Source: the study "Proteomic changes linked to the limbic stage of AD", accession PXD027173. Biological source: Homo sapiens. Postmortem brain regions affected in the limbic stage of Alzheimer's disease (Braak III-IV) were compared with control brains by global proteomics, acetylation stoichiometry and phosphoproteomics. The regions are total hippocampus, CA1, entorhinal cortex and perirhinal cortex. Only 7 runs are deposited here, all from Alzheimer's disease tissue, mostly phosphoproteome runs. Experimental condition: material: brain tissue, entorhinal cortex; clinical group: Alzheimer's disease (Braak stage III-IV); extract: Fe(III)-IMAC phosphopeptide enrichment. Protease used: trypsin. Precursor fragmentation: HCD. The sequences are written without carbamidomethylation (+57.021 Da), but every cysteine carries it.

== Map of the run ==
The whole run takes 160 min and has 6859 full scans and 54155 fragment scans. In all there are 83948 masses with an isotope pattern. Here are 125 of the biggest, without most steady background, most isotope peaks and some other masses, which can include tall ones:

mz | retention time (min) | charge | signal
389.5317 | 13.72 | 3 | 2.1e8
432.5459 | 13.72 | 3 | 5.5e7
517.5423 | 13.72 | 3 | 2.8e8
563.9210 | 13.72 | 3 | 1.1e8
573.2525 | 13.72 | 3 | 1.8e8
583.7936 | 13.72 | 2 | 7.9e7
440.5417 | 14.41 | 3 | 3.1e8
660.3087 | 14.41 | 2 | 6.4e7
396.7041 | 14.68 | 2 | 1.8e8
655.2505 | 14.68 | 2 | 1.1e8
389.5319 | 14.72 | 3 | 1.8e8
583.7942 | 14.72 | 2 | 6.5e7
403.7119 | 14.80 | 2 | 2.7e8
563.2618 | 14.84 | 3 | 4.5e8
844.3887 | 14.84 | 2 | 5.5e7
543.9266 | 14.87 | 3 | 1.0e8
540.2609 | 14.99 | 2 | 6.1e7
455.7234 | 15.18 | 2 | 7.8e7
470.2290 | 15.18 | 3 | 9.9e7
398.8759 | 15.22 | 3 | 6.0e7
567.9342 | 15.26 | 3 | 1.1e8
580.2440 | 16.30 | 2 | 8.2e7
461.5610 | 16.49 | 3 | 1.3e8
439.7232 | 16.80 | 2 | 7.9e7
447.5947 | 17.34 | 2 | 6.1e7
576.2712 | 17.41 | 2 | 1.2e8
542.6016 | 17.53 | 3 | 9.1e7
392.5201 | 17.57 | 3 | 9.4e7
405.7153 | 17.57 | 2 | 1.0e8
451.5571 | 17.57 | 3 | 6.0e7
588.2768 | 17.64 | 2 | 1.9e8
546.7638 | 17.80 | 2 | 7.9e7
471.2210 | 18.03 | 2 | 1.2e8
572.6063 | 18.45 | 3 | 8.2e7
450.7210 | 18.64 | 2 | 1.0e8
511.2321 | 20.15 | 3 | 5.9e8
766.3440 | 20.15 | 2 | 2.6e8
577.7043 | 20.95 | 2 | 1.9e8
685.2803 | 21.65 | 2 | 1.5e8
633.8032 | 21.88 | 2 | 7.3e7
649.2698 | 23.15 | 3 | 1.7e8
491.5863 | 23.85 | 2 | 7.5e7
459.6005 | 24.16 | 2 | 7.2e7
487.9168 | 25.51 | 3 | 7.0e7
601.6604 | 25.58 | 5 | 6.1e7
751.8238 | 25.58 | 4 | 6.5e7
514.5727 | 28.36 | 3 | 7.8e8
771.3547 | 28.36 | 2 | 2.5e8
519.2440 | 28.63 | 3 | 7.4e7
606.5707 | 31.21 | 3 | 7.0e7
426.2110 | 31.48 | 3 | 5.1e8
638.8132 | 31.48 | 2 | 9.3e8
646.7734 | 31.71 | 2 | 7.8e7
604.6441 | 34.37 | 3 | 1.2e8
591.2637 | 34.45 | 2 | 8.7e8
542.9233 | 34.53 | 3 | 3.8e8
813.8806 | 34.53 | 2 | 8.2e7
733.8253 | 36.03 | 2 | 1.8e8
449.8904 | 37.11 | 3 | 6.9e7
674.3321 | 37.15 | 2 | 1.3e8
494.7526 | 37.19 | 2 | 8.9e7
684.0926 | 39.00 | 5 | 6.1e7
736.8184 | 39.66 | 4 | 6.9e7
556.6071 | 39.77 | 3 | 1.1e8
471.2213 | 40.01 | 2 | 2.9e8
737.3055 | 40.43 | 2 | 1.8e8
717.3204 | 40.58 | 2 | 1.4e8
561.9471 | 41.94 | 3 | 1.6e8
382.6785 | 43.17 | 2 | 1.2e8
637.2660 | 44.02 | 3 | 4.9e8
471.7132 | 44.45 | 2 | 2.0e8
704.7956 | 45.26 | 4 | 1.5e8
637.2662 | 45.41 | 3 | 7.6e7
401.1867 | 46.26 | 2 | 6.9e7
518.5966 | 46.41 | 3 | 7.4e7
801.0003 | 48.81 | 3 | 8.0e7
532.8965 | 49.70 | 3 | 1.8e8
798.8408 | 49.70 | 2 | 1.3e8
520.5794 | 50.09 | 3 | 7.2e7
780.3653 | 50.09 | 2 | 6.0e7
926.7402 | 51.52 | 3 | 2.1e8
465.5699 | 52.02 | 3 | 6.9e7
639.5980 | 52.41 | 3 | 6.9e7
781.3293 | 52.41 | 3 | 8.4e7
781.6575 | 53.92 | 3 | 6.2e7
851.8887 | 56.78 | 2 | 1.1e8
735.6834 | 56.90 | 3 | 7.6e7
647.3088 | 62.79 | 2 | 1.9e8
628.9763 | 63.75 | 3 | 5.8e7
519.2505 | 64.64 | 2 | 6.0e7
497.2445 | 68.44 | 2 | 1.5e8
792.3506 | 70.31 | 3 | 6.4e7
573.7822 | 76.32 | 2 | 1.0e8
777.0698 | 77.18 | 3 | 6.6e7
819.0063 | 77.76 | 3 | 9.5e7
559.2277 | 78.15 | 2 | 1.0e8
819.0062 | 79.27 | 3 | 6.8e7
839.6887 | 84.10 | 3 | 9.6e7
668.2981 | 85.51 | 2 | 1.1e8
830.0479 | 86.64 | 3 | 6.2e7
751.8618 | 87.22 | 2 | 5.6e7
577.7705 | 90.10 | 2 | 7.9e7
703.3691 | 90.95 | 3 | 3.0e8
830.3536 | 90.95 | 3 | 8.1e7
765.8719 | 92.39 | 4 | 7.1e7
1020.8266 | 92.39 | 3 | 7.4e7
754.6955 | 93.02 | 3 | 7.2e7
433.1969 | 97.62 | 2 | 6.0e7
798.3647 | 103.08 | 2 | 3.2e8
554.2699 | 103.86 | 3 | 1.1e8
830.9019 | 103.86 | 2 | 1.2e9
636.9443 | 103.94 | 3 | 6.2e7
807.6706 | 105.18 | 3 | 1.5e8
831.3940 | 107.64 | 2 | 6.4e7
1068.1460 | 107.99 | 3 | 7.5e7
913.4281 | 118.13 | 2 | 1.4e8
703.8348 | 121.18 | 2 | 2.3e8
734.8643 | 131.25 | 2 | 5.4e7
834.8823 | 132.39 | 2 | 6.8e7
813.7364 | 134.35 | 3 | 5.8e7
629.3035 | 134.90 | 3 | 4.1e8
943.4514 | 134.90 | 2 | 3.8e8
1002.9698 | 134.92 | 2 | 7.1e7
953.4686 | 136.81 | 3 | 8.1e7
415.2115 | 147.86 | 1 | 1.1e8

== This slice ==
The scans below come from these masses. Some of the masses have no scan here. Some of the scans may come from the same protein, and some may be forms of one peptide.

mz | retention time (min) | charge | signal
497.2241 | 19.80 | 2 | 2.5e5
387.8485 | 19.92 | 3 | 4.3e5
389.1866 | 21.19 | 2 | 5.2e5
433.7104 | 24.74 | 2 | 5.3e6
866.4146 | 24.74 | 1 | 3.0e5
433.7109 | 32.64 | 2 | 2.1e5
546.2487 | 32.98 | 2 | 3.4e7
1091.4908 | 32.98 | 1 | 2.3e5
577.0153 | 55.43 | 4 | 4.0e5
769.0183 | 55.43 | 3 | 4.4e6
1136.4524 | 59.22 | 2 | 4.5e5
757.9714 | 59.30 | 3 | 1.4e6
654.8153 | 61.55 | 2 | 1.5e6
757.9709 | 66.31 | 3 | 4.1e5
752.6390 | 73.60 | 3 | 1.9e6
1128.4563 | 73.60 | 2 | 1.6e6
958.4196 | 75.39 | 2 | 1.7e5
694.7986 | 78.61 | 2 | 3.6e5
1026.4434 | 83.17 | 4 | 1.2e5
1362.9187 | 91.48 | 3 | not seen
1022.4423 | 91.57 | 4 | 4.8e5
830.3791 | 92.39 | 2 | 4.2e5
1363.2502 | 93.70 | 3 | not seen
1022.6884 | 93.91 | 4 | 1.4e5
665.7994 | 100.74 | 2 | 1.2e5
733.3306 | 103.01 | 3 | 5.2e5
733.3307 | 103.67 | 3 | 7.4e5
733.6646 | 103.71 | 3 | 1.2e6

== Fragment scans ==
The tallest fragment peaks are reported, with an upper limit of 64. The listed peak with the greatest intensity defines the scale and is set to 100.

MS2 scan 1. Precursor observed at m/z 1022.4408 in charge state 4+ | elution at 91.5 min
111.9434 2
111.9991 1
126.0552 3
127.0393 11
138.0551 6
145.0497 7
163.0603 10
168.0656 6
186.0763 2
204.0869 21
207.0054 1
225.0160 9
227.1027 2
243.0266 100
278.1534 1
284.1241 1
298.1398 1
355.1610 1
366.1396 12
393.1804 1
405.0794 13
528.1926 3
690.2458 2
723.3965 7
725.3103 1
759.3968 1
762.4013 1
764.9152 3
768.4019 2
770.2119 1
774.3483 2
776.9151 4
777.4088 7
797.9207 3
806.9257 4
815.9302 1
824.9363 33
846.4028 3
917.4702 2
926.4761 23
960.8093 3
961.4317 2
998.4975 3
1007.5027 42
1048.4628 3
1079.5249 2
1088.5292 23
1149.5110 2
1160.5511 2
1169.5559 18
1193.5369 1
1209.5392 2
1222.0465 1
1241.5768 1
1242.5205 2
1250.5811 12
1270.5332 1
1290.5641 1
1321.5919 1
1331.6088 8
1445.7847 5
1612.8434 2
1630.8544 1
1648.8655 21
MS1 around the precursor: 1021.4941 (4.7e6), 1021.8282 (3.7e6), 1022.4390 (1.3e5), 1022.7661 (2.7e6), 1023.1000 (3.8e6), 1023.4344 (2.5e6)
Possible sequences: {"EPAPPN(deam)GSAAEPPTEAAS(ph)REENQAGPEATTSDPQDLDMK": 0.70, "EPAPPNGSAAEPPTEAAS(ph)REEN(deam)QAGPEATTSDPQDLDMK": 0.15}
Labelled peaks (top candidate): 846.40: y(7) | 1048.46: y(9) | 1149.51: y(10) | 774.35: y(14)++ | 227.10: b(2) | 961.43: y(8) | 393.18: y(3) | 1270.53: b(25)++ | 298.14: b(3) | 278.15: y(2) | 1321.59: y(12)

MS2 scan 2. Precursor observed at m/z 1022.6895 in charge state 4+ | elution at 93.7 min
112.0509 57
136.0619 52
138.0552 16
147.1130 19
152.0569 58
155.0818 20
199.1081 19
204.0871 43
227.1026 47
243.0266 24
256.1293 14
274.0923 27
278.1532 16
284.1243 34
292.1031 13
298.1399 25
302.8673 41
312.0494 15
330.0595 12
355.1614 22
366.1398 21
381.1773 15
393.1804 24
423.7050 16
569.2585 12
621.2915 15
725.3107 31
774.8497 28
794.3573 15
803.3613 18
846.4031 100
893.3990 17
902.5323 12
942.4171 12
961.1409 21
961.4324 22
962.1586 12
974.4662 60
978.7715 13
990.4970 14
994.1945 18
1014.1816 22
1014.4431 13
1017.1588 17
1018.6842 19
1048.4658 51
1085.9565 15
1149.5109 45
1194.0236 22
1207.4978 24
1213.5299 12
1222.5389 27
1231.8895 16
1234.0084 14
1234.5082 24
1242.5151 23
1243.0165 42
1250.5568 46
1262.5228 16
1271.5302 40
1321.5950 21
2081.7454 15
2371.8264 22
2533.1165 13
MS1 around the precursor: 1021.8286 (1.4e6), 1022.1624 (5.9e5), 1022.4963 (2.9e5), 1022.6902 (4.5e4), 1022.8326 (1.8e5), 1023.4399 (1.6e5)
Possible sequences: {"EPAPPN(deam)GSAAEPPTEAAS(ph)REENQAGPEATTSDPQDLDMK with an M+1 precursor": 0.80}
Labelled peaks: 846.40: y(7) | 1048.47: y(9) | 227.10: b(2) | 1250.56: y(11) | 1149.51: y(10) | 284.12: GPE internal | 298.14: b(3) | 393.18: y(3) | 961.43: y(8) | 355.16: AGPE internal | 1321.60: y(12) | 199.11: a(2) | 147.11: y(1) | 893.40: b(10) | 423.71: y(7)++ | 278.15: y(2) | 381.18: APPN(deam) internal | 621.29: y(5) | 569.26: PQDLD internal

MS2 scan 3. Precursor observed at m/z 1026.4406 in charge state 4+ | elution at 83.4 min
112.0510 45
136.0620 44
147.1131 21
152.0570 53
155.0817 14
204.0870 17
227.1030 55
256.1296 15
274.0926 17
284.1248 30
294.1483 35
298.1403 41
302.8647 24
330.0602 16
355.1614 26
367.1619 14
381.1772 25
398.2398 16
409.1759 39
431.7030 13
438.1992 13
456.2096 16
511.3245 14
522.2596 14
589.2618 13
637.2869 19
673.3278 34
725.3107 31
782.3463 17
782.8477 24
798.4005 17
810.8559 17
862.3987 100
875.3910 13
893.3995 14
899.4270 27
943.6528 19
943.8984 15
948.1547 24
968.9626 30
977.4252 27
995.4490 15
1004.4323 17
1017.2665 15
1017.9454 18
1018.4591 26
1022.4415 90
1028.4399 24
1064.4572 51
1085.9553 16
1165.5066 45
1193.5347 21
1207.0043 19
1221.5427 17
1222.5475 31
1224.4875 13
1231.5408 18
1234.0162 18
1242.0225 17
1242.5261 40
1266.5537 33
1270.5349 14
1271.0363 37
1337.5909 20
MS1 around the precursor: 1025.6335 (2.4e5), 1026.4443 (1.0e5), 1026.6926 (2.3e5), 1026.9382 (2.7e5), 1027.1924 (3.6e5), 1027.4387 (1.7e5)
Possible sequences: {"EPAPPN(deam)GS(ph)AAEPPTEAASREENQAGPEATTSDPQDLDM(ox)K": 0.90}
Labelled peaks: 862.40: y(7) | 227.10: b(2) | 1064.46: y(9) | 1165.51: y(10) | 298.14: b(3) | 1242.53: b(24)++ M+1 | 409.18: y(3) | 1271.04: b(25)++ M+1 | 294.15: y(2) | 1266.55: y(11) | 725.31: y(13)-NH3++ | 284.12: GPE internal | 977.43: y(8) | 355.16: AGPE internal | 381.18: APPN(deam) internal | 782.85: y(14)++ M+1 | 147.11: y(1) | 1337.59: y(12) | 637.29: y(5) | 1242.02: b(24)++ | 1221.54: b(25)-H3PO4++ | 782.35: y(14)++ | 810.86: y(15)++ | 798.40: y(7)-CH4SO | 1004.43: b(11)-H3PO4 | 522.26: y(4) | 155.08: GP internal | 1270.53: b(25)++ | 367.16: PPN(deam)G internal | 875.39: b(10)-H3PO4 | 589.26: b(6)-H2O | 431.70: y(7)++

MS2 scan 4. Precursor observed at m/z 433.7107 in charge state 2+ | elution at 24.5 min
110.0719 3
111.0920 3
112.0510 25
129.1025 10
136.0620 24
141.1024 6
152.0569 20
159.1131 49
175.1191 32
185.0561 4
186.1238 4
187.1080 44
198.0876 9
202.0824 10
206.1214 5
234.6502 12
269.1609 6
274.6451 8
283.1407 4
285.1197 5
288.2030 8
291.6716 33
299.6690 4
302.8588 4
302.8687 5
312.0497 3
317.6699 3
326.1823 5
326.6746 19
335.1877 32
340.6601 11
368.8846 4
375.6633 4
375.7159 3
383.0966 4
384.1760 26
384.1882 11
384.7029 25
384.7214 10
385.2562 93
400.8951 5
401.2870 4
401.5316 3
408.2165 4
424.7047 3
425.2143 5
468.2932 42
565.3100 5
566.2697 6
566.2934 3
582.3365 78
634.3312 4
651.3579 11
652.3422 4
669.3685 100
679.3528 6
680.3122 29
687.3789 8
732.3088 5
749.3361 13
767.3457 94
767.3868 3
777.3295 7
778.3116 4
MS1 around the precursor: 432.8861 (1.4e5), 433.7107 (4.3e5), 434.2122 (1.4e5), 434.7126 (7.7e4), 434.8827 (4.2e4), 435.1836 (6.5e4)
Possible sequences: {"VSNT(ph)PLR": 0.99}
Labelled peaks: 669.37: y(6)-H3PO4 | 767.35: y(6) | 385.26: y(3) | 582.34: y(5)-H3PO4 | 159.11: a(2) | 187.11: b(2) | 468.29: y(4)-H3PO4 | 291.67: y(5)-H3PO4++ | 335.19: y(6)-H3PO4++ | 175.12: y(1) | 680.31: y(5) | 384.18: y(6)++ | 749.34: y(6)-H2O | 234.65: y(4)-H3PO4++ | 384.19: b(4)-H3PO4 | 340.66: y(5)++ | 384.72: prec-H3PO4++ | 202.08: SN internal | 288.20: y(2) | 566.27: y(4) | 383.10: SNT(ph) internal | 375.66: y(6)-NH3++ | 283.14: b(3)-H2O | 424.70: prec-H2O++

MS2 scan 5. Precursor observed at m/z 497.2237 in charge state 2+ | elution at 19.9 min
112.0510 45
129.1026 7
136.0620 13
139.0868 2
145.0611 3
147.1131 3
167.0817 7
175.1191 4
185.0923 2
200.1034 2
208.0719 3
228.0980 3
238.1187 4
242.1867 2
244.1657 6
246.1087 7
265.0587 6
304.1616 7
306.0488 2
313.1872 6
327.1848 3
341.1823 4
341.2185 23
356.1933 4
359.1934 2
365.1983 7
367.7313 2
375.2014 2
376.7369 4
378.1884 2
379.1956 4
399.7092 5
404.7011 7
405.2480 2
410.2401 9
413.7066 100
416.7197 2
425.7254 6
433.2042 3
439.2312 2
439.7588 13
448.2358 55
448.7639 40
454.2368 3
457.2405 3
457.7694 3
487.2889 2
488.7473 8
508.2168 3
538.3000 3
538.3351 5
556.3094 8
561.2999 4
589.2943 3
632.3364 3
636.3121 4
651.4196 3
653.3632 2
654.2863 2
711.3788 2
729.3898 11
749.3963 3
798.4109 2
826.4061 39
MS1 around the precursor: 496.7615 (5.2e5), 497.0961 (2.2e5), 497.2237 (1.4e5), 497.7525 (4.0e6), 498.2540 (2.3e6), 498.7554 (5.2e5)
Possible sequences: {"PS(ph)PAKEER": 0.98}
Labelled peaks: 448.24: prec-H3PO4++ | 729.39: y(6) | 365.20: y(6)++ | 304.16: y(2) | 167.08: b(2)-H3PO4 | 265.06: b(2) | 399.71: y(7)-H3PO4++ | 356.19: y(6)-H2O++ | 175.12: y(1) | 561.30: y(4) | 433.20: y(3) | 632.34: y(5) | 711.38: y(6)-H2O | 798.41: y(7)-H3PO4

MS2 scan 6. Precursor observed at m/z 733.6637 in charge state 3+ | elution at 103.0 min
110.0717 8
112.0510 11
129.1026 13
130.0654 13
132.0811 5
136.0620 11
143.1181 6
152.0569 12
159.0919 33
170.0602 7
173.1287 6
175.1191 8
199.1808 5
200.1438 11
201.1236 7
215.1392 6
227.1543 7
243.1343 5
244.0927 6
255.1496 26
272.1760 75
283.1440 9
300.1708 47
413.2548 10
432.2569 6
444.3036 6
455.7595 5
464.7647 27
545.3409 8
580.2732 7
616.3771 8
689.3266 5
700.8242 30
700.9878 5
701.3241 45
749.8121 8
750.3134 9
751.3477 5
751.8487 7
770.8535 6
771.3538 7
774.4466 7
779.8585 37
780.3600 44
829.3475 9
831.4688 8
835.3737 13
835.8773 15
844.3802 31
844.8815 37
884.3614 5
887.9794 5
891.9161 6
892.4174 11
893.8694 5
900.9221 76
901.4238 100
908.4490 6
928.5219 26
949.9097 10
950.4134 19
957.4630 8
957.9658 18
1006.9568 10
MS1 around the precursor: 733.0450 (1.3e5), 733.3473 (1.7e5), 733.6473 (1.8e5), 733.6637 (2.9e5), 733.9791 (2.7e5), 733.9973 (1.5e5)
Possible sequences: {"WLLEGTPSSAS(ph)EGDEDLRR with an M+1 precursor": 0.35, "WLLEGTPS(ph)SASEGDEDLRR with an M+1 precursor": 0.30, "WLLEGTPSS(ph)ASEGDEDLRR with an M+1 precursor": 0.25}
Labelled peaks (top candidate): 901.42: y(17)-H3PO4++ M+1 | 900.92: y(17)-H3PO4++ | 272.18: a(2) | 300.17: b(2) | 701.32: y(13)-H3PO4++ M+1 | 780.36: y(15)-H3PO4++ M+1 | 844.88: y(16)-H3PO4++ M+1 | 779.86: y(15)-H3PO4++ | 159.09: imm(W) | 844.38: y(16)-H3PO4++ | 700.82: y(13)-H3PO4++ | 950.41: y(17)++ M+1 | 957.97: y(18)-H3PO4++ M+1 | 949.91: y(17)++ | 413.25: b(3) | 750.31: y(13)++ M+1 | 749.81: y(13)++ | 175.12: y(1) | 957.46: y(18)-H3PO4++ | 751.85: y(14)-H3PO4++ M+1 | 444.30: y(3) | 884.36: y(16)-H2O++ | 751.35: y(14)-H3PO4++

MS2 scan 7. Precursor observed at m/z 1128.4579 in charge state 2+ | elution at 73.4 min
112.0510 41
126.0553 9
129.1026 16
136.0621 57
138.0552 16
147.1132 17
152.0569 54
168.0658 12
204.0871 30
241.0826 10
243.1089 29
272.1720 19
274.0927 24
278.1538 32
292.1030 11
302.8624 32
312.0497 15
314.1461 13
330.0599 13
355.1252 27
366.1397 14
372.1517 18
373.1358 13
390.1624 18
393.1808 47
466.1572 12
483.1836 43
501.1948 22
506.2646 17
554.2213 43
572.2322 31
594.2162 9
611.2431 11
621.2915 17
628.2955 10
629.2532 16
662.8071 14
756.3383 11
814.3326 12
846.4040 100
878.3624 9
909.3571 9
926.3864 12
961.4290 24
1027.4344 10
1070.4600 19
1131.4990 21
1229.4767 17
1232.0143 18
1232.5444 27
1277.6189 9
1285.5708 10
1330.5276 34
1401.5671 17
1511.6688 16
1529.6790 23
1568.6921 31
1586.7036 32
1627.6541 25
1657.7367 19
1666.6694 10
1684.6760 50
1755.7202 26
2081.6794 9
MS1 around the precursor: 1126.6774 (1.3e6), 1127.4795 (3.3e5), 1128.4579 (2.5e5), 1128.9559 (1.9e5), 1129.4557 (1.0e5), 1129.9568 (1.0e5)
Possible sequences: {"EENQAGPEATTS(ph)DPQDLDMK": 0.75, "EENQAGPEATT(ph)SDPQDLDMK": 0.25}
Labelled peaks (top candidate): 846.40: y(7) | 1684.68: y(15) | 393.18: y(3) | 554.22: b(5)-H2O | 483.18: b(4)-H2O | 1330.53: y(11) | 278.15: y(2) | 1586.70: y(15)-H3PO4 | 572.23: b(5) | 243.11: NQ internal | 355.13: b(3)-H2O | 1232.54: y(11)-H3PO4 | 1755.72: y(16) | 1627.65: y(14) | 961.43: y(8) | 1529.68: y(14)-H3PO4 | 501.19: b(4) | 1131.50: y(10)-H3PO4 | 1657.74: y(16)-H3PO4 | 372.15: ENQ internal | 1229.48: y(10) | 621.29: y(5) | 506.26: y(4) | 147.11: y(1) | 1401.57: y(12) | 129.10: y(1)-H2O | 629.25: b(6) | 373.14: b(3) | 314.15: NQA internal | 926.39: b(9) | 814.33: y(14)++ | 611.24: b(6)-H2O | 1666.67: y(15)-H2O | 241.08: b(2)-H2O | 1027.43: b(10) | 909.36: b(9)-NH3 | 878.36: y(16)++

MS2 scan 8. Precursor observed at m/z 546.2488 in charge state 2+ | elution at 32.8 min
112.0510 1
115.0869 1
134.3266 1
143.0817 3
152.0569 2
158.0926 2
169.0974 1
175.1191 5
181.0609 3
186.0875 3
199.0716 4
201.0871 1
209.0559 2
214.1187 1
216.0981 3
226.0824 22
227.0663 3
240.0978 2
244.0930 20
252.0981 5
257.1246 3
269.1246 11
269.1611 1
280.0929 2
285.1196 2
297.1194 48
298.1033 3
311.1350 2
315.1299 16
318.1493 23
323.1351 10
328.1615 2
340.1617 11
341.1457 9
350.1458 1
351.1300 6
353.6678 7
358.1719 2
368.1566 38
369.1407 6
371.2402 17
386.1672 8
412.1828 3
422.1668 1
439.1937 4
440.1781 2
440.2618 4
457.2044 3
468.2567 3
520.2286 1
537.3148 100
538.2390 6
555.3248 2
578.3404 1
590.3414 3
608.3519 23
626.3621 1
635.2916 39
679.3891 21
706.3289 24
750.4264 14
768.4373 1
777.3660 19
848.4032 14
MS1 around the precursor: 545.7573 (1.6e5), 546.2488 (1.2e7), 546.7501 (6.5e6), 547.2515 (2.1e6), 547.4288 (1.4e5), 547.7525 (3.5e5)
Possible sequences: {"ENAAAPS(ph)PVR": 0.99}
Labelled peaks: 537.31: y(5)-H3PO4 | 297.12: b(3)-H2O | 635.29: y(5) | 368.16: b(4)-H2O | 706.33: y(6) | 318.15: y(5)++ | 608.35: y(6)-H3PO4 | 226.08: b(2)-H2O | 679.39: y(7)-H3PO4 | 244.09: b(2) | 777.37: y(7) | 371.24: y(3) | 315.13: b(3) | 848.40: y(8) | 750.43: y(8)-H3PO4 | 386.17: b(4) | 353.67: y(6)++ | 538.24: y(4) | 369.14: b(4)-NH3 | 175.12: y(1) | 440.26: y(4)-H3PO4 | 439.19: b(5)-H2O | 257.12: NAA internal | 186.09: NA internal | 457.20: b(5) | 298.10: b(3)-NH3 | 143.08: AA internal | 227.07: b(2)-NH3 | 216.10: a(2) | 440.18: b(5)-NH3 | 158.09: y(1)-NH3 | 328.16: NAAA internal | 358.17: a(4) | 214.12: AAA internal | 115.09: AA-CO internal | 520.23: y(4)-H2O | 169.10: AP internal | 269.16: y(5)-H3PO4++

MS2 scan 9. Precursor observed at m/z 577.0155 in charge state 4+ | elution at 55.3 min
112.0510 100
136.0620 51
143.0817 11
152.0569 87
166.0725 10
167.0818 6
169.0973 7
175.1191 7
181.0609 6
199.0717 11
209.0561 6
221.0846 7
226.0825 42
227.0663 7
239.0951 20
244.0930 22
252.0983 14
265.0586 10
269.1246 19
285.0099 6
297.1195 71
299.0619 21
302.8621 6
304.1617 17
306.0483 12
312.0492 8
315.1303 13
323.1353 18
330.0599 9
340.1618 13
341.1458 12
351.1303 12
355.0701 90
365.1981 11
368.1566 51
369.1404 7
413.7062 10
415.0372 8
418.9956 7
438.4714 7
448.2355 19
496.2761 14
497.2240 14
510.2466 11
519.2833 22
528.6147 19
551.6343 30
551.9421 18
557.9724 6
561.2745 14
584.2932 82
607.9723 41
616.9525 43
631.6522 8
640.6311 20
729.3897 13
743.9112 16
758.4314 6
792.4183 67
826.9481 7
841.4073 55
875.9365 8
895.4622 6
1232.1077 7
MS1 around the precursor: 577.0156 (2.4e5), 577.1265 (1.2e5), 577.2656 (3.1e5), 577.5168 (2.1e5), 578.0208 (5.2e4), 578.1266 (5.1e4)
Relative to scan 8, this peptide measures about 1213.55 Da heavier. Shared peaks include that scan's b(2), b(3) and y(1).
Possible sequences: {"ENAAAPS(ph)PVRAPAPS(ph)PAKEER": 0.90}
Labelled peaks: 297.12: b(3)-H2O | 368.16: b(4)-H2O | 616.95: y(16)+++ | 226.08: b(2)-H2O | 244.09: b(2) | 640.63: y(17)+++ | 448.24: y(8)-H3PO4++ | 304.16: y(2) | 743.91: y(14)-H3PO4++ | 497.22: y(8)++ | 729.39: y(6) | 315.13: b(3) | 365.20: y(6)++ | 875.94: y(16)-H3PO4++ | 369.14: b(4)-NH3 | 175.12: y(1) | 227.07: b(2)-NH3 | 895.46: y(8)-H3PO4

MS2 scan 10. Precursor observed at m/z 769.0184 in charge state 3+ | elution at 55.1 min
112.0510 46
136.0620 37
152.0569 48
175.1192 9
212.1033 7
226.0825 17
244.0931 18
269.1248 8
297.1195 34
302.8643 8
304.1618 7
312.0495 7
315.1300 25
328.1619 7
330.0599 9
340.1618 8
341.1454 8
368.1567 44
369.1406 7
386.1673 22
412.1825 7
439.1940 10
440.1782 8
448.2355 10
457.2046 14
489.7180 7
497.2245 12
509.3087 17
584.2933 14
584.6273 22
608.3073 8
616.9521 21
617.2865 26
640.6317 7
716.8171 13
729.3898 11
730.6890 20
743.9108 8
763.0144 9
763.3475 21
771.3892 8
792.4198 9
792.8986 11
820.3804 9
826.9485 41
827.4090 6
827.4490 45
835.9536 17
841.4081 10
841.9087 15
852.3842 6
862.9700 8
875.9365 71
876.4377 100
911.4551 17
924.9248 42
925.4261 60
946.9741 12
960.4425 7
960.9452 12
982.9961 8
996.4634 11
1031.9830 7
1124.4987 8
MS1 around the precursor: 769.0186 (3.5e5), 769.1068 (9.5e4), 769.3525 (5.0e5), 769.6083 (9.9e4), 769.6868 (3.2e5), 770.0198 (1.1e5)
Same neutral mass as scan 9, at another charge and at about the same time. The peaks in common include that scan's b(2), b(3), y(1), y(2), y(6) and y(8)++.
Possible sequences: {"ENAAAPS(ph)PVRAPAPS(ph)PAKEER": 0.99}
Labelled peaks: 876.44: y(16)-H3PO4++ M+1 | 875.94: y(16)-H3PO4++ | 925.43: y(16)++ M+1 | 368.16: b(4)-H2O | 924.92: y(16)++ | 297.12: b(3)-H2O | 315.13: b(3) | 386.17: b(4) | 763.35: prec-NH3+++ | 244.09: b(2) | 226.08: b(2)-H2O | 911.46: y(17)-H3PO4++ | 457.20: b(5) | 946.97: y(18)-H3PO4++ | 960.95: y(17)++ M+1 | 497.22: y(8)++ | 729.39: y(6) | 792.90: y(14)++ | 439.19: b(5)-H2O | 448.24: y(8)-H3PO4++ | 175.12: y(1) | 763.01: prec-H2O+++ | 743.91: y(14)-H3PO4++ | 440.18: b(5)-NH3 | 369.14: b(4)-NH3 | 328.16: NAAA internal | 304.16: y(2) | 960.44: y(17)++ | 827.41: y(15)-H3PO4++

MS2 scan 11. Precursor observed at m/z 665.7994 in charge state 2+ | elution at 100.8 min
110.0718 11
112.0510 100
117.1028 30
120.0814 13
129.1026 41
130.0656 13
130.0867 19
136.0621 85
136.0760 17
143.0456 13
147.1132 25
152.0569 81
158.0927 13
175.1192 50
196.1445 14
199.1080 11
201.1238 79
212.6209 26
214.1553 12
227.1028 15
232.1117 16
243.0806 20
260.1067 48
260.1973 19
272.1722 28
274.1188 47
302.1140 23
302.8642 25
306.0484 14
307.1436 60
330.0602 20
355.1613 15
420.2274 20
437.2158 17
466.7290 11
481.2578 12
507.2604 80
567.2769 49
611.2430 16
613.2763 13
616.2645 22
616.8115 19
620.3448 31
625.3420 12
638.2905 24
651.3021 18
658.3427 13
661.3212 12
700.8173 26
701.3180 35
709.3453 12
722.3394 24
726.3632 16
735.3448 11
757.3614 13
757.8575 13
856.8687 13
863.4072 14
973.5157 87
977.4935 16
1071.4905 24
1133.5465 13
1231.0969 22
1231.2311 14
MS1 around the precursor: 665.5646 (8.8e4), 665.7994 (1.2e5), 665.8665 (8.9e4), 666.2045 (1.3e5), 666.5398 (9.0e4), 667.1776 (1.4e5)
Possible sequences: {"VCGS(ph)NLLSICK": 0.99}
Labelled peaks: 973.52: y(9)-H3PO4 | 507.26: y(4) | 307.14: y(2) | 567.28: y(10)-H3PO4++ | 260.11: b(2) | 129.10: y(1)-H2O | 620.34: y(5) | 147.11: y(1) | 1071.49: y(9) | 616.26: y(10)++ | 420.23: y(3) | 616.81: prec-H3PO4++ | 130.09: y(1)-NH3 | 726.36: b(7)-H3PO4 | 232.11: a(2) | 1133.55: y(10)-H3PO4 | 613.28: b(6)-H3PO4

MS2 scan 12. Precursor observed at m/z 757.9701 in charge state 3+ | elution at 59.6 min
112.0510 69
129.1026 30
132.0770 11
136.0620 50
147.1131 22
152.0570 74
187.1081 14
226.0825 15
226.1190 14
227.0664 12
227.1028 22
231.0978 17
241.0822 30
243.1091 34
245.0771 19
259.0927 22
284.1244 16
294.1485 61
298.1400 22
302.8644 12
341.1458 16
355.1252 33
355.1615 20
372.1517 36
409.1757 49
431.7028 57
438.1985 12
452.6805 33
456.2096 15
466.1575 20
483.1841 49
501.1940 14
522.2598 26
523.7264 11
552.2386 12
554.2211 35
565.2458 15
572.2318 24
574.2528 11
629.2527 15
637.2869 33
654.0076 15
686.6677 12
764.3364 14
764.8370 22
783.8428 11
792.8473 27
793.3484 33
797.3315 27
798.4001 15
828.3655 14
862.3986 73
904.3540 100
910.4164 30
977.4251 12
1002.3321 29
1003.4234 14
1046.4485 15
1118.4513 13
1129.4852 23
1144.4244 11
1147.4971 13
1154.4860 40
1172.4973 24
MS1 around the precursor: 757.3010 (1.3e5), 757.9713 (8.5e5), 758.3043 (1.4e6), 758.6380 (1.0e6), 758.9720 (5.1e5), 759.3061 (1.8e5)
Compared with scan 3, this peptide measures about 1830.84 Da lighter. The peaks in common include scan 3's y(1), y(2), y(3), y(4), y(5), y(7), y(7)++ and y(8).
Possible sequences: {"EENQAGPEATTS(ph)DPQDLDM(ox)K": 0.99}
Labelled peaks: 862.40: y(7) | 294.15: y(2) | 431.70: y(7)++ | 409.18: y(3) | 483.18: b(4)-H2O | 372.15: ENQ internal | 554.22: b(5)-H2O | 355.13: b(3)-H2O | 637.29: y(5) | 241.08: b(2)-H2O | 129.10: y(1)-H2O | 522.26: y(4) | 572.23: b(5) | 298.14: PEA internal | 259.09: b(2) | 147.11: y(1) | 355.16: AGPE internal | 231.10: a(2) | 341.15: DPQ internal | 284.12: GPE internal | 798.40: y(7)-CH4SO | 1046.45: y(9)-H3PO4 | 629.25: b(6) | 501.19: b(4) | 226.12: AGP internal | 1147.50: y(10)-H3PO4 | 977.43: y(8) | 523.73: y(9)-H3PO4++ | 574.25: y(10)-H3PO4++ | 1144.42: y(9)

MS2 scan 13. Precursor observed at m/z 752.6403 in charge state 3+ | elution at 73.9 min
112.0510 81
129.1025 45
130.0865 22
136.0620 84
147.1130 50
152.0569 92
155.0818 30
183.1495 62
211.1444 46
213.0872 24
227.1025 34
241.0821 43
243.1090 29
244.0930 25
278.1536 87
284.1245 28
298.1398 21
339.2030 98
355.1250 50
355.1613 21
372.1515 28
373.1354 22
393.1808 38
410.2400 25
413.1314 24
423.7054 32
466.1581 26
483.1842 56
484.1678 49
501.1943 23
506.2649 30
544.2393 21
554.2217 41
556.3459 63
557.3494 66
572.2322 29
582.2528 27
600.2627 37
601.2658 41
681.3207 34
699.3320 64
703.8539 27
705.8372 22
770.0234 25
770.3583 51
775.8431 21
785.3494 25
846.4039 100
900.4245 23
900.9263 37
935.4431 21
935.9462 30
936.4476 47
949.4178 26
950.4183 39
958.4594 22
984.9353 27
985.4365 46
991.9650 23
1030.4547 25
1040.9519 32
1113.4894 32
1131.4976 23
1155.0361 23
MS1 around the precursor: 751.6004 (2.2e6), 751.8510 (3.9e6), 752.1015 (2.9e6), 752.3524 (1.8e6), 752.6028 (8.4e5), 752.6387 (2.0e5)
Against scan 12, this peptide measures about 15.99 Da lighter. Shared peaks include scan 12's b(4), b(5) and y(1). Shifted by that mass, divided by the ion's charge: scan 12's y(2) to 278.15, y(3) to 393.18, y(4) to 506.26, y(7) to 846.40, y(7)++ to 423.71.
Possible sequences: {"EENQAGPEATTS(ph)DPQDLDMK": 0.85, "EENQAGPEATT(ph)SDPQDLDMK": 0.10}
Labelled peaks (top candidate): 846.40: y(7) | 278.15: y(2) | 483.18: b(4)-H2O | 147.11: y(1) | 355.13: b(3)-H2O | 484.17: b(4)-NH3 | 129.10: y(1)-H2O | 241.08: b(2)-H2O | 554.22: b(5)-H2O | 950.42: y(18)-H3PO4++ | 393.18: y(3) | 423.71: y(7)++ | 506.26: y(4) | 572.23: b(5) | 372.15: ENQ internal | 284.12: GPE internal | 1030.45: y(9)-H3PO4 | 1131.50: y(10)-H3PO4 | 501.19: b(4) | 373.14: b(3) | 130.09: y(1)-NH3 | 544.24: a(5) | 298.14: PEA internal | 355.16: AGPE internal

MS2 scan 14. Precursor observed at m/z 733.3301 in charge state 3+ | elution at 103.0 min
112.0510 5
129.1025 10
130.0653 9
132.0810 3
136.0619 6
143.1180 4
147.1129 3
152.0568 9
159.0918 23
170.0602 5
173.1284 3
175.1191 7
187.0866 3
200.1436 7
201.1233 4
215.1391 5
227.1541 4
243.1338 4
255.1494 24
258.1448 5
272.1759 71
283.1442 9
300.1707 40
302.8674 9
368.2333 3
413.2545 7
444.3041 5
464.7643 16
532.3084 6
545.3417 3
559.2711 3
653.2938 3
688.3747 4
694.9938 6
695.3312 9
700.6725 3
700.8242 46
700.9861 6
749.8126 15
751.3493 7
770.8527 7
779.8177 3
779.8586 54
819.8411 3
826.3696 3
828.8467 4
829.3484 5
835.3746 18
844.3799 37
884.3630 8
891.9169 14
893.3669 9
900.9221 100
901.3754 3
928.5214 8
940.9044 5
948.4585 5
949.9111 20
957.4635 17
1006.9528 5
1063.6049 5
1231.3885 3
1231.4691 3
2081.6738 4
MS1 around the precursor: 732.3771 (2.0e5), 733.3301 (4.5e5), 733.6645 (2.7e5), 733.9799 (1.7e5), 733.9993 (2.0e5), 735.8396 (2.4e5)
Possible sequences: {"WLLEGTPSSAS(ph)EGDEDLRR": 0.45, "WLLEGTPSS(ph)ASEGDEDLRR": 0.25, "WLLEGTPS(ph)SASEGDEDLRR": 0.25}
Labelled peaks (top candidate): 900.92: y(17)-H3PO4++ | 272.18: a(2) | 779.86: y(15)-H3PO4++ | 700.82: y(13)-H3PO4++ | 300.17: b(2) | 844.38: y(16)-H3PO4++ | 159.09: imm(W) | 949.91: y(17)++ | 957.46: y(18)-H3PO4++ | 749.81: y(13)++ | 893.37: y(16)++ | 884.36: y(16)-H2O++ | 175.12: y(1) | 751.35: y(14)-H3PO4++ | 413.25: b(3) | 215.14: LE-CO internal | 829.35: y(15)++ M+1 | 444.30: y(3) | 940.90: y(17)-H2O++ | 828.85: y(15)++ | 243.13: LE internal | 688.37: y(5) | 700.67: prec-H3PO4+++ | 819.84: y(15)-H2O++

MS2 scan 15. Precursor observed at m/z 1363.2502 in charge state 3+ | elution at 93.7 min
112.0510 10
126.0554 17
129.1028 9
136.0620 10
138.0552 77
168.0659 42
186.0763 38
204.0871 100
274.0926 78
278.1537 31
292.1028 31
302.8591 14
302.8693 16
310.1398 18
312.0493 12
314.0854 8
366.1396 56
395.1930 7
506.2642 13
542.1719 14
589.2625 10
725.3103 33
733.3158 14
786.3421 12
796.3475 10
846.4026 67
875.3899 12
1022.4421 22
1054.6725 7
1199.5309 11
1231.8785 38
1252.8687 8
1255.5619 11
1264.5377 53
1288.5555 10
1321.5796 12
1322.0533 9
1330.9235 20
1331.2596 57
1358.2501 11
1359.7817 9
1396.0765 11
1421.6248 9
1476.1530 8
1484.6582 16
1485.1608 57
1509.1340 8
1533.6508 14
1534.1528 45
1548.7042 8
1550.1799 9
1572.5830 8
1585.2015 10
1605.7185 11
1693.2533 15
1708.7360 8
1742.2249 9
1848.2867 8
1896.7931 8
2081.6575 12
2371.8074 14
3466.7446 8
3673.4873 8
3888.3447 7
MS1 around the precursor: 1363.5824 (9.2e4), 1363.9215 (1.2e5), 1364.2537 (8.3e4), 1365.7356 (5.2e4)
Possible sequences: {"EPAPPN(deam)GSAAEPPT(ph)EAASREENQAGPEATTSDPQDLDMK with an M+1 precursor": 0.50, "EPAPPNGSAAEPPT(ph)EAASREEN(deam)QAGPEATTSDPQDLDMK with an M+1 precursor": 0.05}
Labelled peaks (top candidate): 846.40: y(7) | 278.15: y(2) | 1022.44: b(11) | 733.32: b(8)-H2O | 506.26: y(4) | 875.39: b(10)-H2O | 1199.53: b(13)-NH3 | 589.26: b(6)-H2O | 129.10: y(1)-H2O | 1896.79: b(37)-NH3++ | 395.19: b(4)

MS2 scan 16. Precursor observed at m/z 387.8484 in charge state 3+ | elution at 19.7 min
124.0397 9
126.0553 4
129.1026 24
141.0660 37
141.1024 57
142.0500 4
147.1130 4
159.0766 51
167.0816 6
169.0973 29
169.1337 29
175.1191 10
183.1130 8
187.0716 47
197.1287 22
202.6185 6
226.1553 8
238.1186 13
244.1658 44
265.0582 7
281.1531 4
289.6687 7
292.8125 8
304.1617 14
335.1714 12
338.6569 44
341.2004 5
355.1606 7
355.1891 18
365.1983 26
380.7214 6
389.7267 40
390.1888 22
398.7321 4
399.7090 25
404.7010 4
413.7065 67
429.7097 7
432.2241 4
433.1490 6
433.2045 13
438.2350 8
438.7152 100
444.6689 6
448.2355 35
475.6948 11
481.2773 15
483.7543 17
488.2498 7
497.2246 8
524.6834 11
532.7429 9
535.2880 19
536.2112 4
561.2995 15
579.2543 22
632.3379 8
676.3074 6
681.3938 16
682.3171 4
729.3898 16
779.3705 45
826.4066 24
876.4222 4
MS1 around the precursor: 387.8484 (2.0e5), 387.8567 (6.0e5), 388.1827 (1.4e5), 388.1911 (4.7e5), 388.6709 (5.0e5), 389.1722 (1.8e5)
Against scan 5, this peptide measures about 168.09 Da heavier. Shared peaks include that scan's y(1), y(2), y(3), y(4), y(5), y(6) and y(6)++. Shifted by that mass: scan 5's b(2) to 433.15 (b(4) here).
Possible sequences: {"PAPS(ph)PAKEER": 0.99}
Labelled peaks: 141.10: a(2) | 448.24: y(8)-H3PO4++ | 169.10: b(2) | 365.20: y(6)++ | 399.71: y(7)-H3PO4++ | 355.19: prec-H3PO4+++ | 483.75: y(9)-H3PO4++ | 729.39: y(6) | 561.30: y(4) | 304.16: y(2) | 433.20: y(3) | 335.17: b(4)-H3PO4 | 175.12: y(1) | 532.74: y(9)++ | 632.34: y(5) | 497.22: y(8)++ | 433.15: b(4) | 281.15: y(4)++ | 432.22: b(5)-H3PO4

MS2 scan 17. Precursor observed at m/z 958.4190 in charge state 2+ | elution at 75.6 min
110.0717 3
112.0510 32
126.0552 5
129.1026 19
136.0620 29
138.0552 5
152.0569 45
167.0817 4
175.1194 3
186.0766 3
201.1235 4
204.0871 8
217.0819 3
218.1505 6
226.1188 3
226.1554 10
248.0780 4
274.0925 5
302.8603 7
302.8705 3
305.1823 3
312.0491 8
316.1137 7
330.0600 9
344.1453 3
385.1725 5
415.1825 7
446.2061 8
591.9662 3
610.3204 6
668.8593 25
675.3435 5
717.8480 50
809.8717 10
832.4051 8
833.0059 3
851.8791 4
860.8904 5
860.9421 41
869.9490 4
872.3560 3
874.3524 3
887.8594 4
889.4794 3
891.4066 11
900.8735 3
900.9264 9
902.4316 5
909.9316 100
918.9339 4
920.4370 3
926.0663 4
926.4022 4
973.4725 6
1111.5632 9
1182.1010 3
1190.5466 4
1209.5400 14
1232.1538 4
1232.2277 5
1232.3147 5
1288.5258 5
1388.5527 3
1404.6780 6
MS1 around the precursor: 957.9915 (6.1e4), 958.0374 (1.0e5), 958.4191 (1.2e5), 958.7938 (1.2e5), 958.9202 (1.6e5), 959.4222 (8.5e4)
Possible sequences: {"ADEVTLSEAGS(ph)TAGAAETR": 0.40, "ADEVTLSEAGST(ph)AGAAETR": 0.25, "ADEVTLS(ph)EAGSTAGAAETR": 0.15, "ADEVT(ph)LSEAGSTAGAAETR": 0.05}
Labelled peaks (top candidate): 415.18: b(4) | 316.11: b(3) | 973.47: y(11)-H3PO4 | 902.43: y(10)-H3PO4 | 675.34: y(7) | 175.12: y(1)

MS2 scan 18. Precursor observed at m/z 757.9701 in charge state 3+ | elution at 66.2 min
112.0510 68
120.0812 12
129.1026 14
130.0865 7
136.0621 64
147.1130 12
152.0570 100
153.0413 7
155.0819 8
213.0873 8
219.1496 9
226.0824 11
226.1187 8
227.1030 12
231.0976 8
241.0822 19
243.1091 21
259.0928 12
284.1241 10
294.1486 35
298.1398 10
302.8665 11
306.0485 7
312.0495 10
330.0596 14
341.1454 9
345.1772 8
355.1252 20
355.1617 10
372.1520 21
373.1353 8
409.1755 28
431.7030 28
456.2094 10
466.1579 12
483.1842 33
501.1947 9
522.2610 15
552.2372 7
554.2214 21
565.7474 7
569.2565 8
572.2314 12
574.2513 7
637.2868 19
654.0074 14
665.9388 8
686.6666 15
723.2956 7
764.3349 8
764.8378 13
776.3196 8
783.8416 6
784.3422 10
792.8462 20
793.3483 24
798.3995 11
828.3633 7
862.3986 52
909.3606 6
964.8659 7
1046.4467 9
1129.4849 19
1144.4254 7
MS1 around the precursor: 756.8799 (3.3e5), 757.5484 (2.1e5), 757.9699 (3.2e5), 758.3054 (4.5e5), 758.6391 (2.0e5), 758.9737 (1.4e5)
Same precursor as scan 12, but 7 min later. Recurring here: scan 12's y(1), y(2), y(3), y(4), y(5), y(7), y(7)++ and y(9).
Possible sequences: {"EENQAGPEATTS(ph)DPQDLDM(ox)K": 0.98}
Labelled peaks: 862.40: y(7) | 294.15: y(2) | 483.18: b(4)-H2O | 409.18: y(3) | 431.70: y(7)++ | 372.15: ENQ internal | 554.22: b(5)-H2O | 355.13: b(3)-H2O | 241.08: b(2)-H2O | 637.29: y(5) | 522.26: y(4) | 129.10: y(1)-H2O | 572.23: b(5) | 259.09: b(2) | 147.11: y(1) | 798.40: y(7)-CH4SO | 298.14: PEA internal | 284.12: GPE internal | 355.16: AGPE internal | 501.19: b(4) | 1046.45: y(9)-H3PO4 | 341.15: DPQ internal | 373.14: b(3) | 569.26: PQDLD internal | 231.10: a(2) | 226.12: AGP internal | 345.18: y(3)-CH4SO | 574.25: y(10)-H3PO4++ | 1144.43: y(9) | 130.09: y(1)-NH3 | 909.36: b(9)-NH3

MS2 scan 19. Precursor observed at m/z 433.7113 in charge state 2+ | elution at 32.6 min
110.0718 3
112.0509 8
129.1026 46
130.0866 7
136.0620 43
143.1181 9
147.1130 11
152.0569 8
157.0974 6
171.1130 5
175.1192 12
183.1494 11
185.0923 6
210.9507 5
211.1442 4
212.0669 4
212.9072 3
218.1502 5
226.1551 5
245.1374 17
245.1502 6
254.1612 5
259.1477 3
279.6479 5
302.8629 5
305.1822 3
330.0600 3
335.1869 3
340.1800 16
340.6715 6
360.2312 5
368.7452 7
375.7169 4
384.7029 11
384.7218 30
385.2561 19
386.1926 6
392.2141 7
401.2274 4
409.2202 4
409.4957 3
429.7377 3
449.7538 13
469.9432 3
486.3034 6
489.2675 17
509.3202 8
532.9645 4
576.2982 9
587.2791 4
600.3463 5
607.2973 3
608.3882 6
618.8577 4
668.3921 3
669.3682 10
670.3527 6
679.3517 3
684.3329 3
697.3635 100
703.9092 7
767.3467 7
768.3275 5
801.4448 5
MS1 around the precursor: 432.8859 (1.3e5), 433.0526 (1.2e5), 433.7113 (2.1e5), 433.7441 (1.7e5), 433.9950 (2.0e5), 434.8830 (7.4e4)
Same precursor as scan 4, but 8 min later. A modification may sit on another residue here, which would move the fragments between the two sites. Recurring here: that scan's y(1), y(3) and y(6).
Possible sequences: {"VS(ph)NTPLR": 0.99}
Labelled peaks: 384.72: prec-H3PO4++ | 385.26: y(3) | 175.12: y(1) | 669.37: y(6)-H3PO4 | 767.35: y(6) | 486.30: y(4) | 600.35: y(5) | 335.19: y(6)-H3PO4++

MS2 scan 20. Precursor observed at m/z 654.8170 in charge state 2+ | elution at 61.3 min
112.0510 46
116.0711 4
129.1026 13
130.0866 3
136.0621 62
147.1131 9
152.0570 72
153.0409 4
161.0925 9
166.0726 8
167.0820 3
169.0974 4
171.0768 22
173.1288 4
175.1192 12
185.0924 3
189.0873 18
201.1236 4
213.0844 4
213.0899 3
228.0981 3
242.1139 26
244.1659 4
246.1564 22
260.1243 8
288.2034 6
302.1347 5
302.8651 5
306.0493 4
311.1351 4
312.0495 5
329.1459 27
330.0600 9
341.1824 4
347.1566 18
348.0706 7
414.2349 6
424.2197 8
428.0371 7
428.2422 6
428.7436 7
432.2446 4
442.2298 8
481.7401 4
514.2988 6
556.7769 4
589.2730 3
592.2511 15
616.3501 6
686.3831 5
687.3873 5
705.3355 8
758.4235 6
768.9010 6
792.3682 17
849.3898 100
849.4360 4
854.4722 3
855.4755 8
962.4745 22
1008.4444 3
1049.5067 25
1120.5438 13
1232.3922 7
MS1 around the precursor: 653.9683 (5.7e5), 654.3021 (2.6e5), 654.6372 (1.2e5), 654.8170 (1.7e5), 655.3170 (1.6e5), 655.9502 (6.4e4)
Possible sequences: {"TSASIGSLCADAR": 0.99}
Labelled peaks: 849.39: y(8) | 329.15: b(4)-H2O | 242.11: b(3)-H2O | 1049.51: y(10) | 171.08: b(2)-H2O | 962.47: y(9) | 246.16: y(2) | 347.16: b(4) | 189.09: b(2) | 792.37: y(7) | 592.25: y(5) | 1120.54: y(11) | 175.12: y(1) | 161.09: a(2) | 442.23: b(5)-H2O | 705.34: y(6) | 260.12: b(3) | 173.13: SI-CO internal | 481.74: y(9)++ | 201.12: SI internal

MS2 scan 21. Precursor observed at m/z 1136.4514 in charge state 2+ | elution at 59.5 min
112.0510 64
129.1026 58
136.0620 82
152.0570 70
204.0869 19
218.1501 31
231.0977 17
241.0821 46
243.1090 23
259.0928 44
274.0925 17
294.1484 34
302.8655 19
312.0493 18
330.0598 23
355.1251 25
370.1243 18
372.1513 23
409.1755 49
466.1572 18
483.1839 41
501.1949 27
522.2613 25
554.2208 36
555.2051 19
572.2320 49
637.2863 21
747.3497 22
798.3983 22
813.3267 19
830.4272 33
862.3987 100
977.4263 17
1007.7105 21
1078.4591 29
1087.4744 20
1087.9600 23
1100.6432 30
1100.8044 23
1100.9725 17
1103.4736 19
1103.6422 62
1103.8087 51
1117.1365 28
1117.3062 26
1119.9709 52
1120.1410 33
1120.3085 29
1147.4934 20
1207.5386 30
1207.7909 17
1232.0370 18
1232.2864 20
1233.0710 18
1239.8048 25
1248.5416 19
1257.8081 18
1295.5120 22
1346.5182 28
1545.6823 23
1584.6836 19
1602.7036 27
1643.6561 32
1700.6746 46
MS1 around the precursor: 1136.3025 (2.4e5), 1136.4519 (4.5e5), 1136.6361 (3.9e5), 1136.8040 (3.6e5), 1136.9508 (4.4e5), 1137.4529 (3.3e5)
The same neutral mass as scan 12, in a different charge state and at about the same time. Recurring here: scan 12's b(4), b(5), y(2), y(3), y(4), y(5), y(7) and y(8).
Possible sequences: {"EENQAGPEATTS(ph)DPQDLDM(ox)K": 0.70, "EENQAGPEATT(ph)SDPQDLDM(ox)K": 0.25, "EENQAGPEAT(ph)TSDPQDLDM(ox)K": 0.05}
Labelled peaks (top candidate): 862.40: y(7) | 129.10: y(1)-H2O | 572.23: b(5) | 409.18: y(3) | 241.08: b(2)-H2O | 1700.67: y(15) | 259.09: b(2) | 483.18: b(4)-H2O | 554.22: b(5)-H2O | 294.15: y(2) | 1643.66: y(14) | 1346.52: y(11) | 501.19: b(4) | 1602.70: y(15)-H3PO4 | 355.13: b(3)-H2O | 522.26: y(4) | 1545.68: y(14)-H3PO4 | 372.15: ENQ internal | 798.40: y(7)-CH4SO | 637.29: y(5) | 1087.47: prec-H3PO4++ | 1147.49: y(10)-H3PO4 | 1248.54: y(11)-H3PO4 | 555.21: b(5)-NH3 | 813.33: y(14)-H2O++ | 231.10: a(2) | 977.43: y(8)

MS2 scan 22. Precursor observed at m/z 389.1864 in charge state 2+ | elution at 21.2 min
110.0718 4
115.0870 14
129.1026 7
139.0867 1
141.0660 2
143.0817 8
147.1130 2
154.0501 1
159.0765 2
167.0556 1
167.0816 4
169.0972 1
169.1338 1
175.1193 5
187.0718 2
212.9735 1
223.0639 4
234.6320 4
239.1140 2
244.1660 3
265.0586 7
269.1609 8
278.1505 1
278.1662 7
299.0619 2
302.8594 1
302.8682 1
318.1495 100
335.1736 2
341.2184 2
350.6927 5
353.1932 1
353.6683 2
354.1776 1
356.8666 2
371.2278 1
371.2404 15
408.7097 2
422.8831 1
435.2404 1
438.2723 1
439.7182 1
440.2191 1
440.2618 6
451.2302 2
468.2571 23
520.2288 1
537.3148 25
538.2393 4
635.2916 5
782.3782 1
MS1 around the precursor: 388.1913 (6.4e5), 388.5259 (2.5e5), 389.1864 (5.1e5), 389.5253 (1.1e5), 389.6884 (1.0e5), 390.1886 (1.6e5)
Relative to scan 8, this peptide measures about 314.12 Da lighter. Shared peaks include that scan's y(1), y(3), y(4), y(5), y(5)++ and y(6)++. Moved by the same mass: scan 8's b(5) to 143.08 (b(2) here).
Possible sequences: {"AAPS(ph)PVR": 0.99}
Labelled peaks: 318.15: y(5)++ | 537.31: y(5)-H3PO4 | 371.24: y(3) | 115.09: a(2) | 143.08: b(2) | 269.16: y(5)-H3PO4++ | 265.06: PS(ph) internal | 440.26: y(4)-H3PO4 | 175.12: y(1) | 635.29: y(5) | 538.24: y(4) | 353.67: y(6)++ | 520.23: y(4)-H2O | 169.10: AP internal

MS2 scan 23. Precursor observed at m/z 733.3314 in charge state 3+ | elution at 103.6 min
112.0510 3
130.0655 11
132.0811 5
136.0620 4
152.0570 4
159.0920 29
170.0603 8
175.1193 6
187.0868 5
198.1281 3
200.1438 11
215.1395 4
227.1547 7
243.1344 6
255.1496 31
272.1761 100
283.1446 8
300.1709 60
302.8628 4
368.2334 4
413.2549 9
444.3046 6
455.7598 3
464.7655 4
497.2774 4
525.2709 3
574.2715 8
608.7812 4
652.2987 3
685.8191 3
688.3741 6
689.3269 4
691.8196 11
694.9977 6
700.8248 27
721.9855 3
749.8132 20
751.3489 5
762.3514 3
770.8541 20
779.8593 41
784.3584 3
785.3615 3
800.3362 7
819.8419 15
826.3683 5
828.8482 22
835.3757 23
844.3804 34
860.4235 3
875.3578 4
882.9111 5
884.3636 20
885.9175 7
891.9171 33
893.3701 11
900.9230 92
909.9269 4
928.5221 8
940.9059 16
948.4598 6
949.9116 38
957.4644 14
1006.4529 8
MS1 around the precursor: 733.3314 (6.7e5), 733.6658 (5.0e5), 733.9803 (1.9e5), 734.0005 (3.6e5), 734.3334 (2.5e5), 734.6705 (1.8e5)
Possible sequences: {"WLLEGTPSS(ph)ASEGDEDLRR": 0.85, "WLLEGTPS(ph)SASEGDEDLRR": 0.05, "WLLEGTPSSAS(ph)EGDEDLRR": 0.05}
Labelled peaks (top candidate): 272.18: a(2) | 900.92: y(17)-H3PO4++ | 300.17: b(2) | 779.86: y(15)-H3PO4++ | 949.91: y(17)++ | 844.38: y(16)-H3PO4++ | 159.09: imm(W) | 700.82: y(13)-H3PO4++ | 828.85: y(15)++ | 749.81: y(13)++ | 884.36: y(16)-H2O++ | 940.91: y(17)-H2O++ | 819.84: y(15)-H2O++ | 957.46: y(18)-H3PO4++ | 893.37: y(16)++ | 413.25: b(3) | 574.27: y(10)++ | 1006.45: y(18)++ | 800.34: y(14)++ | 243.13: LE internal | 175.12: y(1) | 444.30: y(3) | 688.37: y(5) | 751.35: y(14)-H3PO4++ | 215.14: LE-CO internal | 608.78: y(11)-H3PO4++ | 860.42: y(7) | 652.30: y(12)-H3PO4++

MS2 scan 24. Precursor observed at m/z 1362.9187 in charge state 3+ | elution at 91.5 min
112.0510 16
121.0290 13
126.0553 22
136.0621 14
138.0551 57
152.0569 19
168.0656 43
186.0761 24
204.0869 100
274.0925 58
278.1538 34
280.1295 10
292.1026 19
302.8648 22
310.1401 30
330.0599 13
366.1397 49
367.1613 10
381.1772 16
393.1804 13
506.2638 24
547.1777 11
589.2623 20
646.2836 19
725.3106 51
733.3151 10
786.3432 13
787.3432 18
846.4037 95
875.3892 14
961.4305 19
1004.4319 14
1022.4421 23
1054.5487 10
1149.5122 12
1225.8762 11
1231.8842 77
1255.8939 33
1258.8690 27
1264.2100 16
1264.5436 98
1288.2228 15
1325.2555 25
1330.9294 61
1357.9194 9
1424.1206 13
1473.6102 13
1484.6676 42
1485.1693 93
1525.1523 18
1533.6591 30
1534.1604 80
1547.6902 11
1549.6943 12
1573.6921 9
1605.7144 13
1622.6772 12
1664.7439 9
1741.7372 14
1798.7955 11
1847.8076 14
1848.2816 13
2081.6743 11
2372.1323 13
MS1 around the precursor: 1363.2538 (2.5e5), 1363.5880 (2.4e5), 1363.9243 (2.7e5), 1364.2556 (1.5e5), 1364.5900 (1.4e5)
Compared with scan 3, the neutral mass is about 16.00 Da lighter. Shifted by that mass: scan 3's y(2) to 278.15, y(3) to 393.18, y(4) to 506.26, y(7) to 846.40, y(8) to 961.43.
Possible sequences: {"EPAPPN(deam)GS(ph)AAEPPTEAASREENQAGPEATTSDPQDLDMK": 0.90}
Labelled peaks: 846.40: y(7) | 1485.17: y(28)-NH3++ M+1 | 1484.67: y(28)-NH3++ | 278.15: y(2) | 310.14: PPN(deam) internal | 506.26: y(4) | 589.26: b(6)-H2O | 961.43: y(8) | 646.28: b(7)-H2O | 381.18: APPN(deam) internal | 1004.43: b(11)-H3PO4 | 875.39: b(10)-H3PO4 | 393.18: y(3) | 1149.51: y(10) | 1547.69: y(14) | 1798.80: b(36)-H3PO4++ | 280.13: b(3)-H2O | 367.16: PPN(deam)G internal | 733.32: b(8)-H3PO4

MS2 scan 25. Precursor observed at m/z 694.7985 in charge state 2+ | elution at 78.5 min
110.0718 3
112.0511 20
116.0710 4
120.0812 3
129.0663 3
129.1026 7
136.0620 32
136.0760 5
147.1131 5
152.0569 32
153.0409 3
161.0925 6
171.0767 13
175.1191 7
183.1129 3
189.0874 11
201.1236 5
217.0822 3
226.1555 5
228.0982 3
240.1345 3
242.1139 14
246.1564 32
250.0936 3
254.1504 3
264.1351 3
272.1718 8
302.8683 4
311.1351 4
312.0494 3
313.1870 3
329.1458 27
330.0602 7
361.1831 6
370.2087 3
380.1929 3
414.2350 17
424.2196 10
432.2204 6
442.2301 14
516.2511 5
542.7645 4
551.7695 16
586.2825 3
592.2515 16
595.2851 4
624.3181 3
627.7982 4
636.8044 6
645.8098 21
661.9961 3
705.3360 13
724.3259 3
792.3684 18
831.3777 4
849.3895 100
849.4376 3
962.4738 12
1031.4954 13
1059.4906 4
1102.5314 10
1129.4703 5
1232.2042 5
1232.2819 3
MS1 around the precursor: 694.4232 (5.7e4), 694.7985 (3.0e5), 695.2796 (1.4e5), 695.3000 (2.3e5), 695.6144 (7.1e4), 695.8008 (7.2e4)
Compared with scan 20, this peptide measures about 79.96 Da heavier. Shared peaks include that scan's b(2), y(1), y(2), y(5), y(6), y(7), y(8) and y(9). Moved by the same mass: that scan's y(10) to 1129.47.
Possible sequences: {"TSAS(ph)IGSLCADAR": 0.99}
Labelled peaks: 849.39: y(8) | 246.16: y(2) | 329.15: b(4)-H3PO4 | 645.81: prec-H3PO4++ | 792.37: y(7) | 551.77: y(11)-H3PO4++ | 592.25: y(5) | 442.23: b(5)-H3PO4 | 242.11: b(3)-H2O | 171.08: b(2)-H2O | 705.34: y(6) | 1031.50: y(10)-H3PO4 | 962.47: y(9) | 189.09: b(2) | 1102.53: y(11)-H3PO4 | 175.12: y(1) | 432.22: y(4) | 361.18: y(3) | 161.09: a(2) | 1129.47: y(10) | 516.25: y(10)-H3PO4++ | 201.12: SL internal | 831.38: y(8)-H2O | 595.29: y(12)-H3PO4++ | 586.28: b(7)-H3PO4 | 183.11: SL-H2O internal

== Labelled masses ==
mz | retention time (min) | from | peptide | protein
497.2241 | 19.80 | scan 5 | PS(ph)PAKEER | PALM
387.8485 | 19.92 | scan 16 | PAPS(ph)PAKEER | PALM
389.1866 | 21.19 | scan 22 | AAPS(ph)PVR | PALM
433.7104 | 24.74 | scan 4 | VSNT(ph)PLR | PALM
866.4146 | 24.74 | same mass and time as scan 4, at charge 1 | VSNT(ph)PLR | PALM
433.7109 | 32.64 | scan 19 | VS(ph)NTPLR | PALM
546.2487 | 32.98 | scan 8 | ENAAAPS(ph)PVR | PALM
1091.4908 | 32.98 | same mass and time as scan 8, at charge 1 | ENAAAPS(ph)PVR | PALM
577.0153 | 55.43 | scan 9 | ENAAAPS(ph)PVRAPAPS(ph)PAKEER | PALM
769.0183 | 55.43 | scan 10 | ENAAAPS(ph)PVRAPAPS(ph)PAKEER | PALM
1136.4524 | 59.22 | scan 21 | EENQAGPEATTS(ph)DPQDLDM(ox)K (site uncertain) | PALM
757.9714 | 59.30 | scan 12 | EENQAGPEATTS(ph)DPQDLDM(ox)K | PALM
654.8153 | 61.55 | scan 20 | TSASIGSLCADAR | PLP1
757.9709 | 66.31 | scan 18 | EENQAGPEATTS(ph)DPQDLDM(ox)K | PALM
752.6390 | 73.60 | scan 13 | EENQAGPEATTS(ph)DPQDLDMK (site uncertain) | PALM
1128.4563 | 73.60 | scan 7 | EENQAGPEATTS(ph)DPQDLDMK (site uncertain) | PALM
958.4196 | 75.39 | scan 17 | ADEVTLSEAGS(ph)TAGAAETR (site uncertain) | PALM
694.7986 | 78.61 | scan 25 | TSAS(ph)IGSLCADAR | PLP1
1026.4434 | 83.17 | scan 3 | EPAPPN(deam)GS(ph)AAEPPTEAASREENQAGPEATTSDPQDLDM(ox)K | PALM
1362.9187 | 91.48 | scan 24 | EPAPPN(deam)GS(ph)AAEPPTEAASREENQAGPEATTSDPQDLDMK | PALM
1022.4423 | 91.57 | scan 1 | EPAPPN(deam)GSAAEPPTEAAS(ph)REENQAGPEATTSDPQDLDMK (uncertain) | PALM
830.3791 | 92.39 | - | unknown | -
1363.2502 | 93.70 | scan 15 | EPAPPN(deam)GSAAEPPT(ph)EAASREENQAGPEATTSDPQDLDMK with an M+1 precursor (uncertain) | PALM, if the peptide is right
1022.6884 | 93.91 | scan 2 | EPAPPN(deam)GSAAEPPTEAAS(ph)REENQAGPEATTSDPQDLDMK with an M+1 precursor (uncertain) | PALM, if the peptide is right
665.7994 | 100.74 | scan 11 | VCGS(ph)NLLSICK | PLP1
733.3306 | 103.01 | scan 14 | WLLEGTPSSAS(ph)EGDEDLRR (site uncertain) | PALM
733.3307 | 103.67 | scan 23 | WLLEGTPSS(ph)ASEGDEDLRR (site uncertain) | PALM
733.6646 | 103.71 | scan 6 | WLLEGTPSSAS(ph)EGDEDLRR with an M+1 precursor (site uncertain) | PALM

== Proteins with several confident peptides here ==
- Scans 1, 3, 4, 5, 6, 7, 8, 9, 10, 12, 13, 14, 16, 17, 18, 19, 21, 22, 23 and 24: 10 peptides of Paralemmin-1 (PALM, O75781). These scans cover residues 54-72, 110-130, 151-157, 239-257 and 339-377 of its 387 residues. Scans 2 and 15 may belong here too.
- Scans 11, 20 and 25: 2 peptides of Myelin proteolipid protein (PLP1, P60201). These scans cover residues 193-205 and 219-229 of its 277 residues.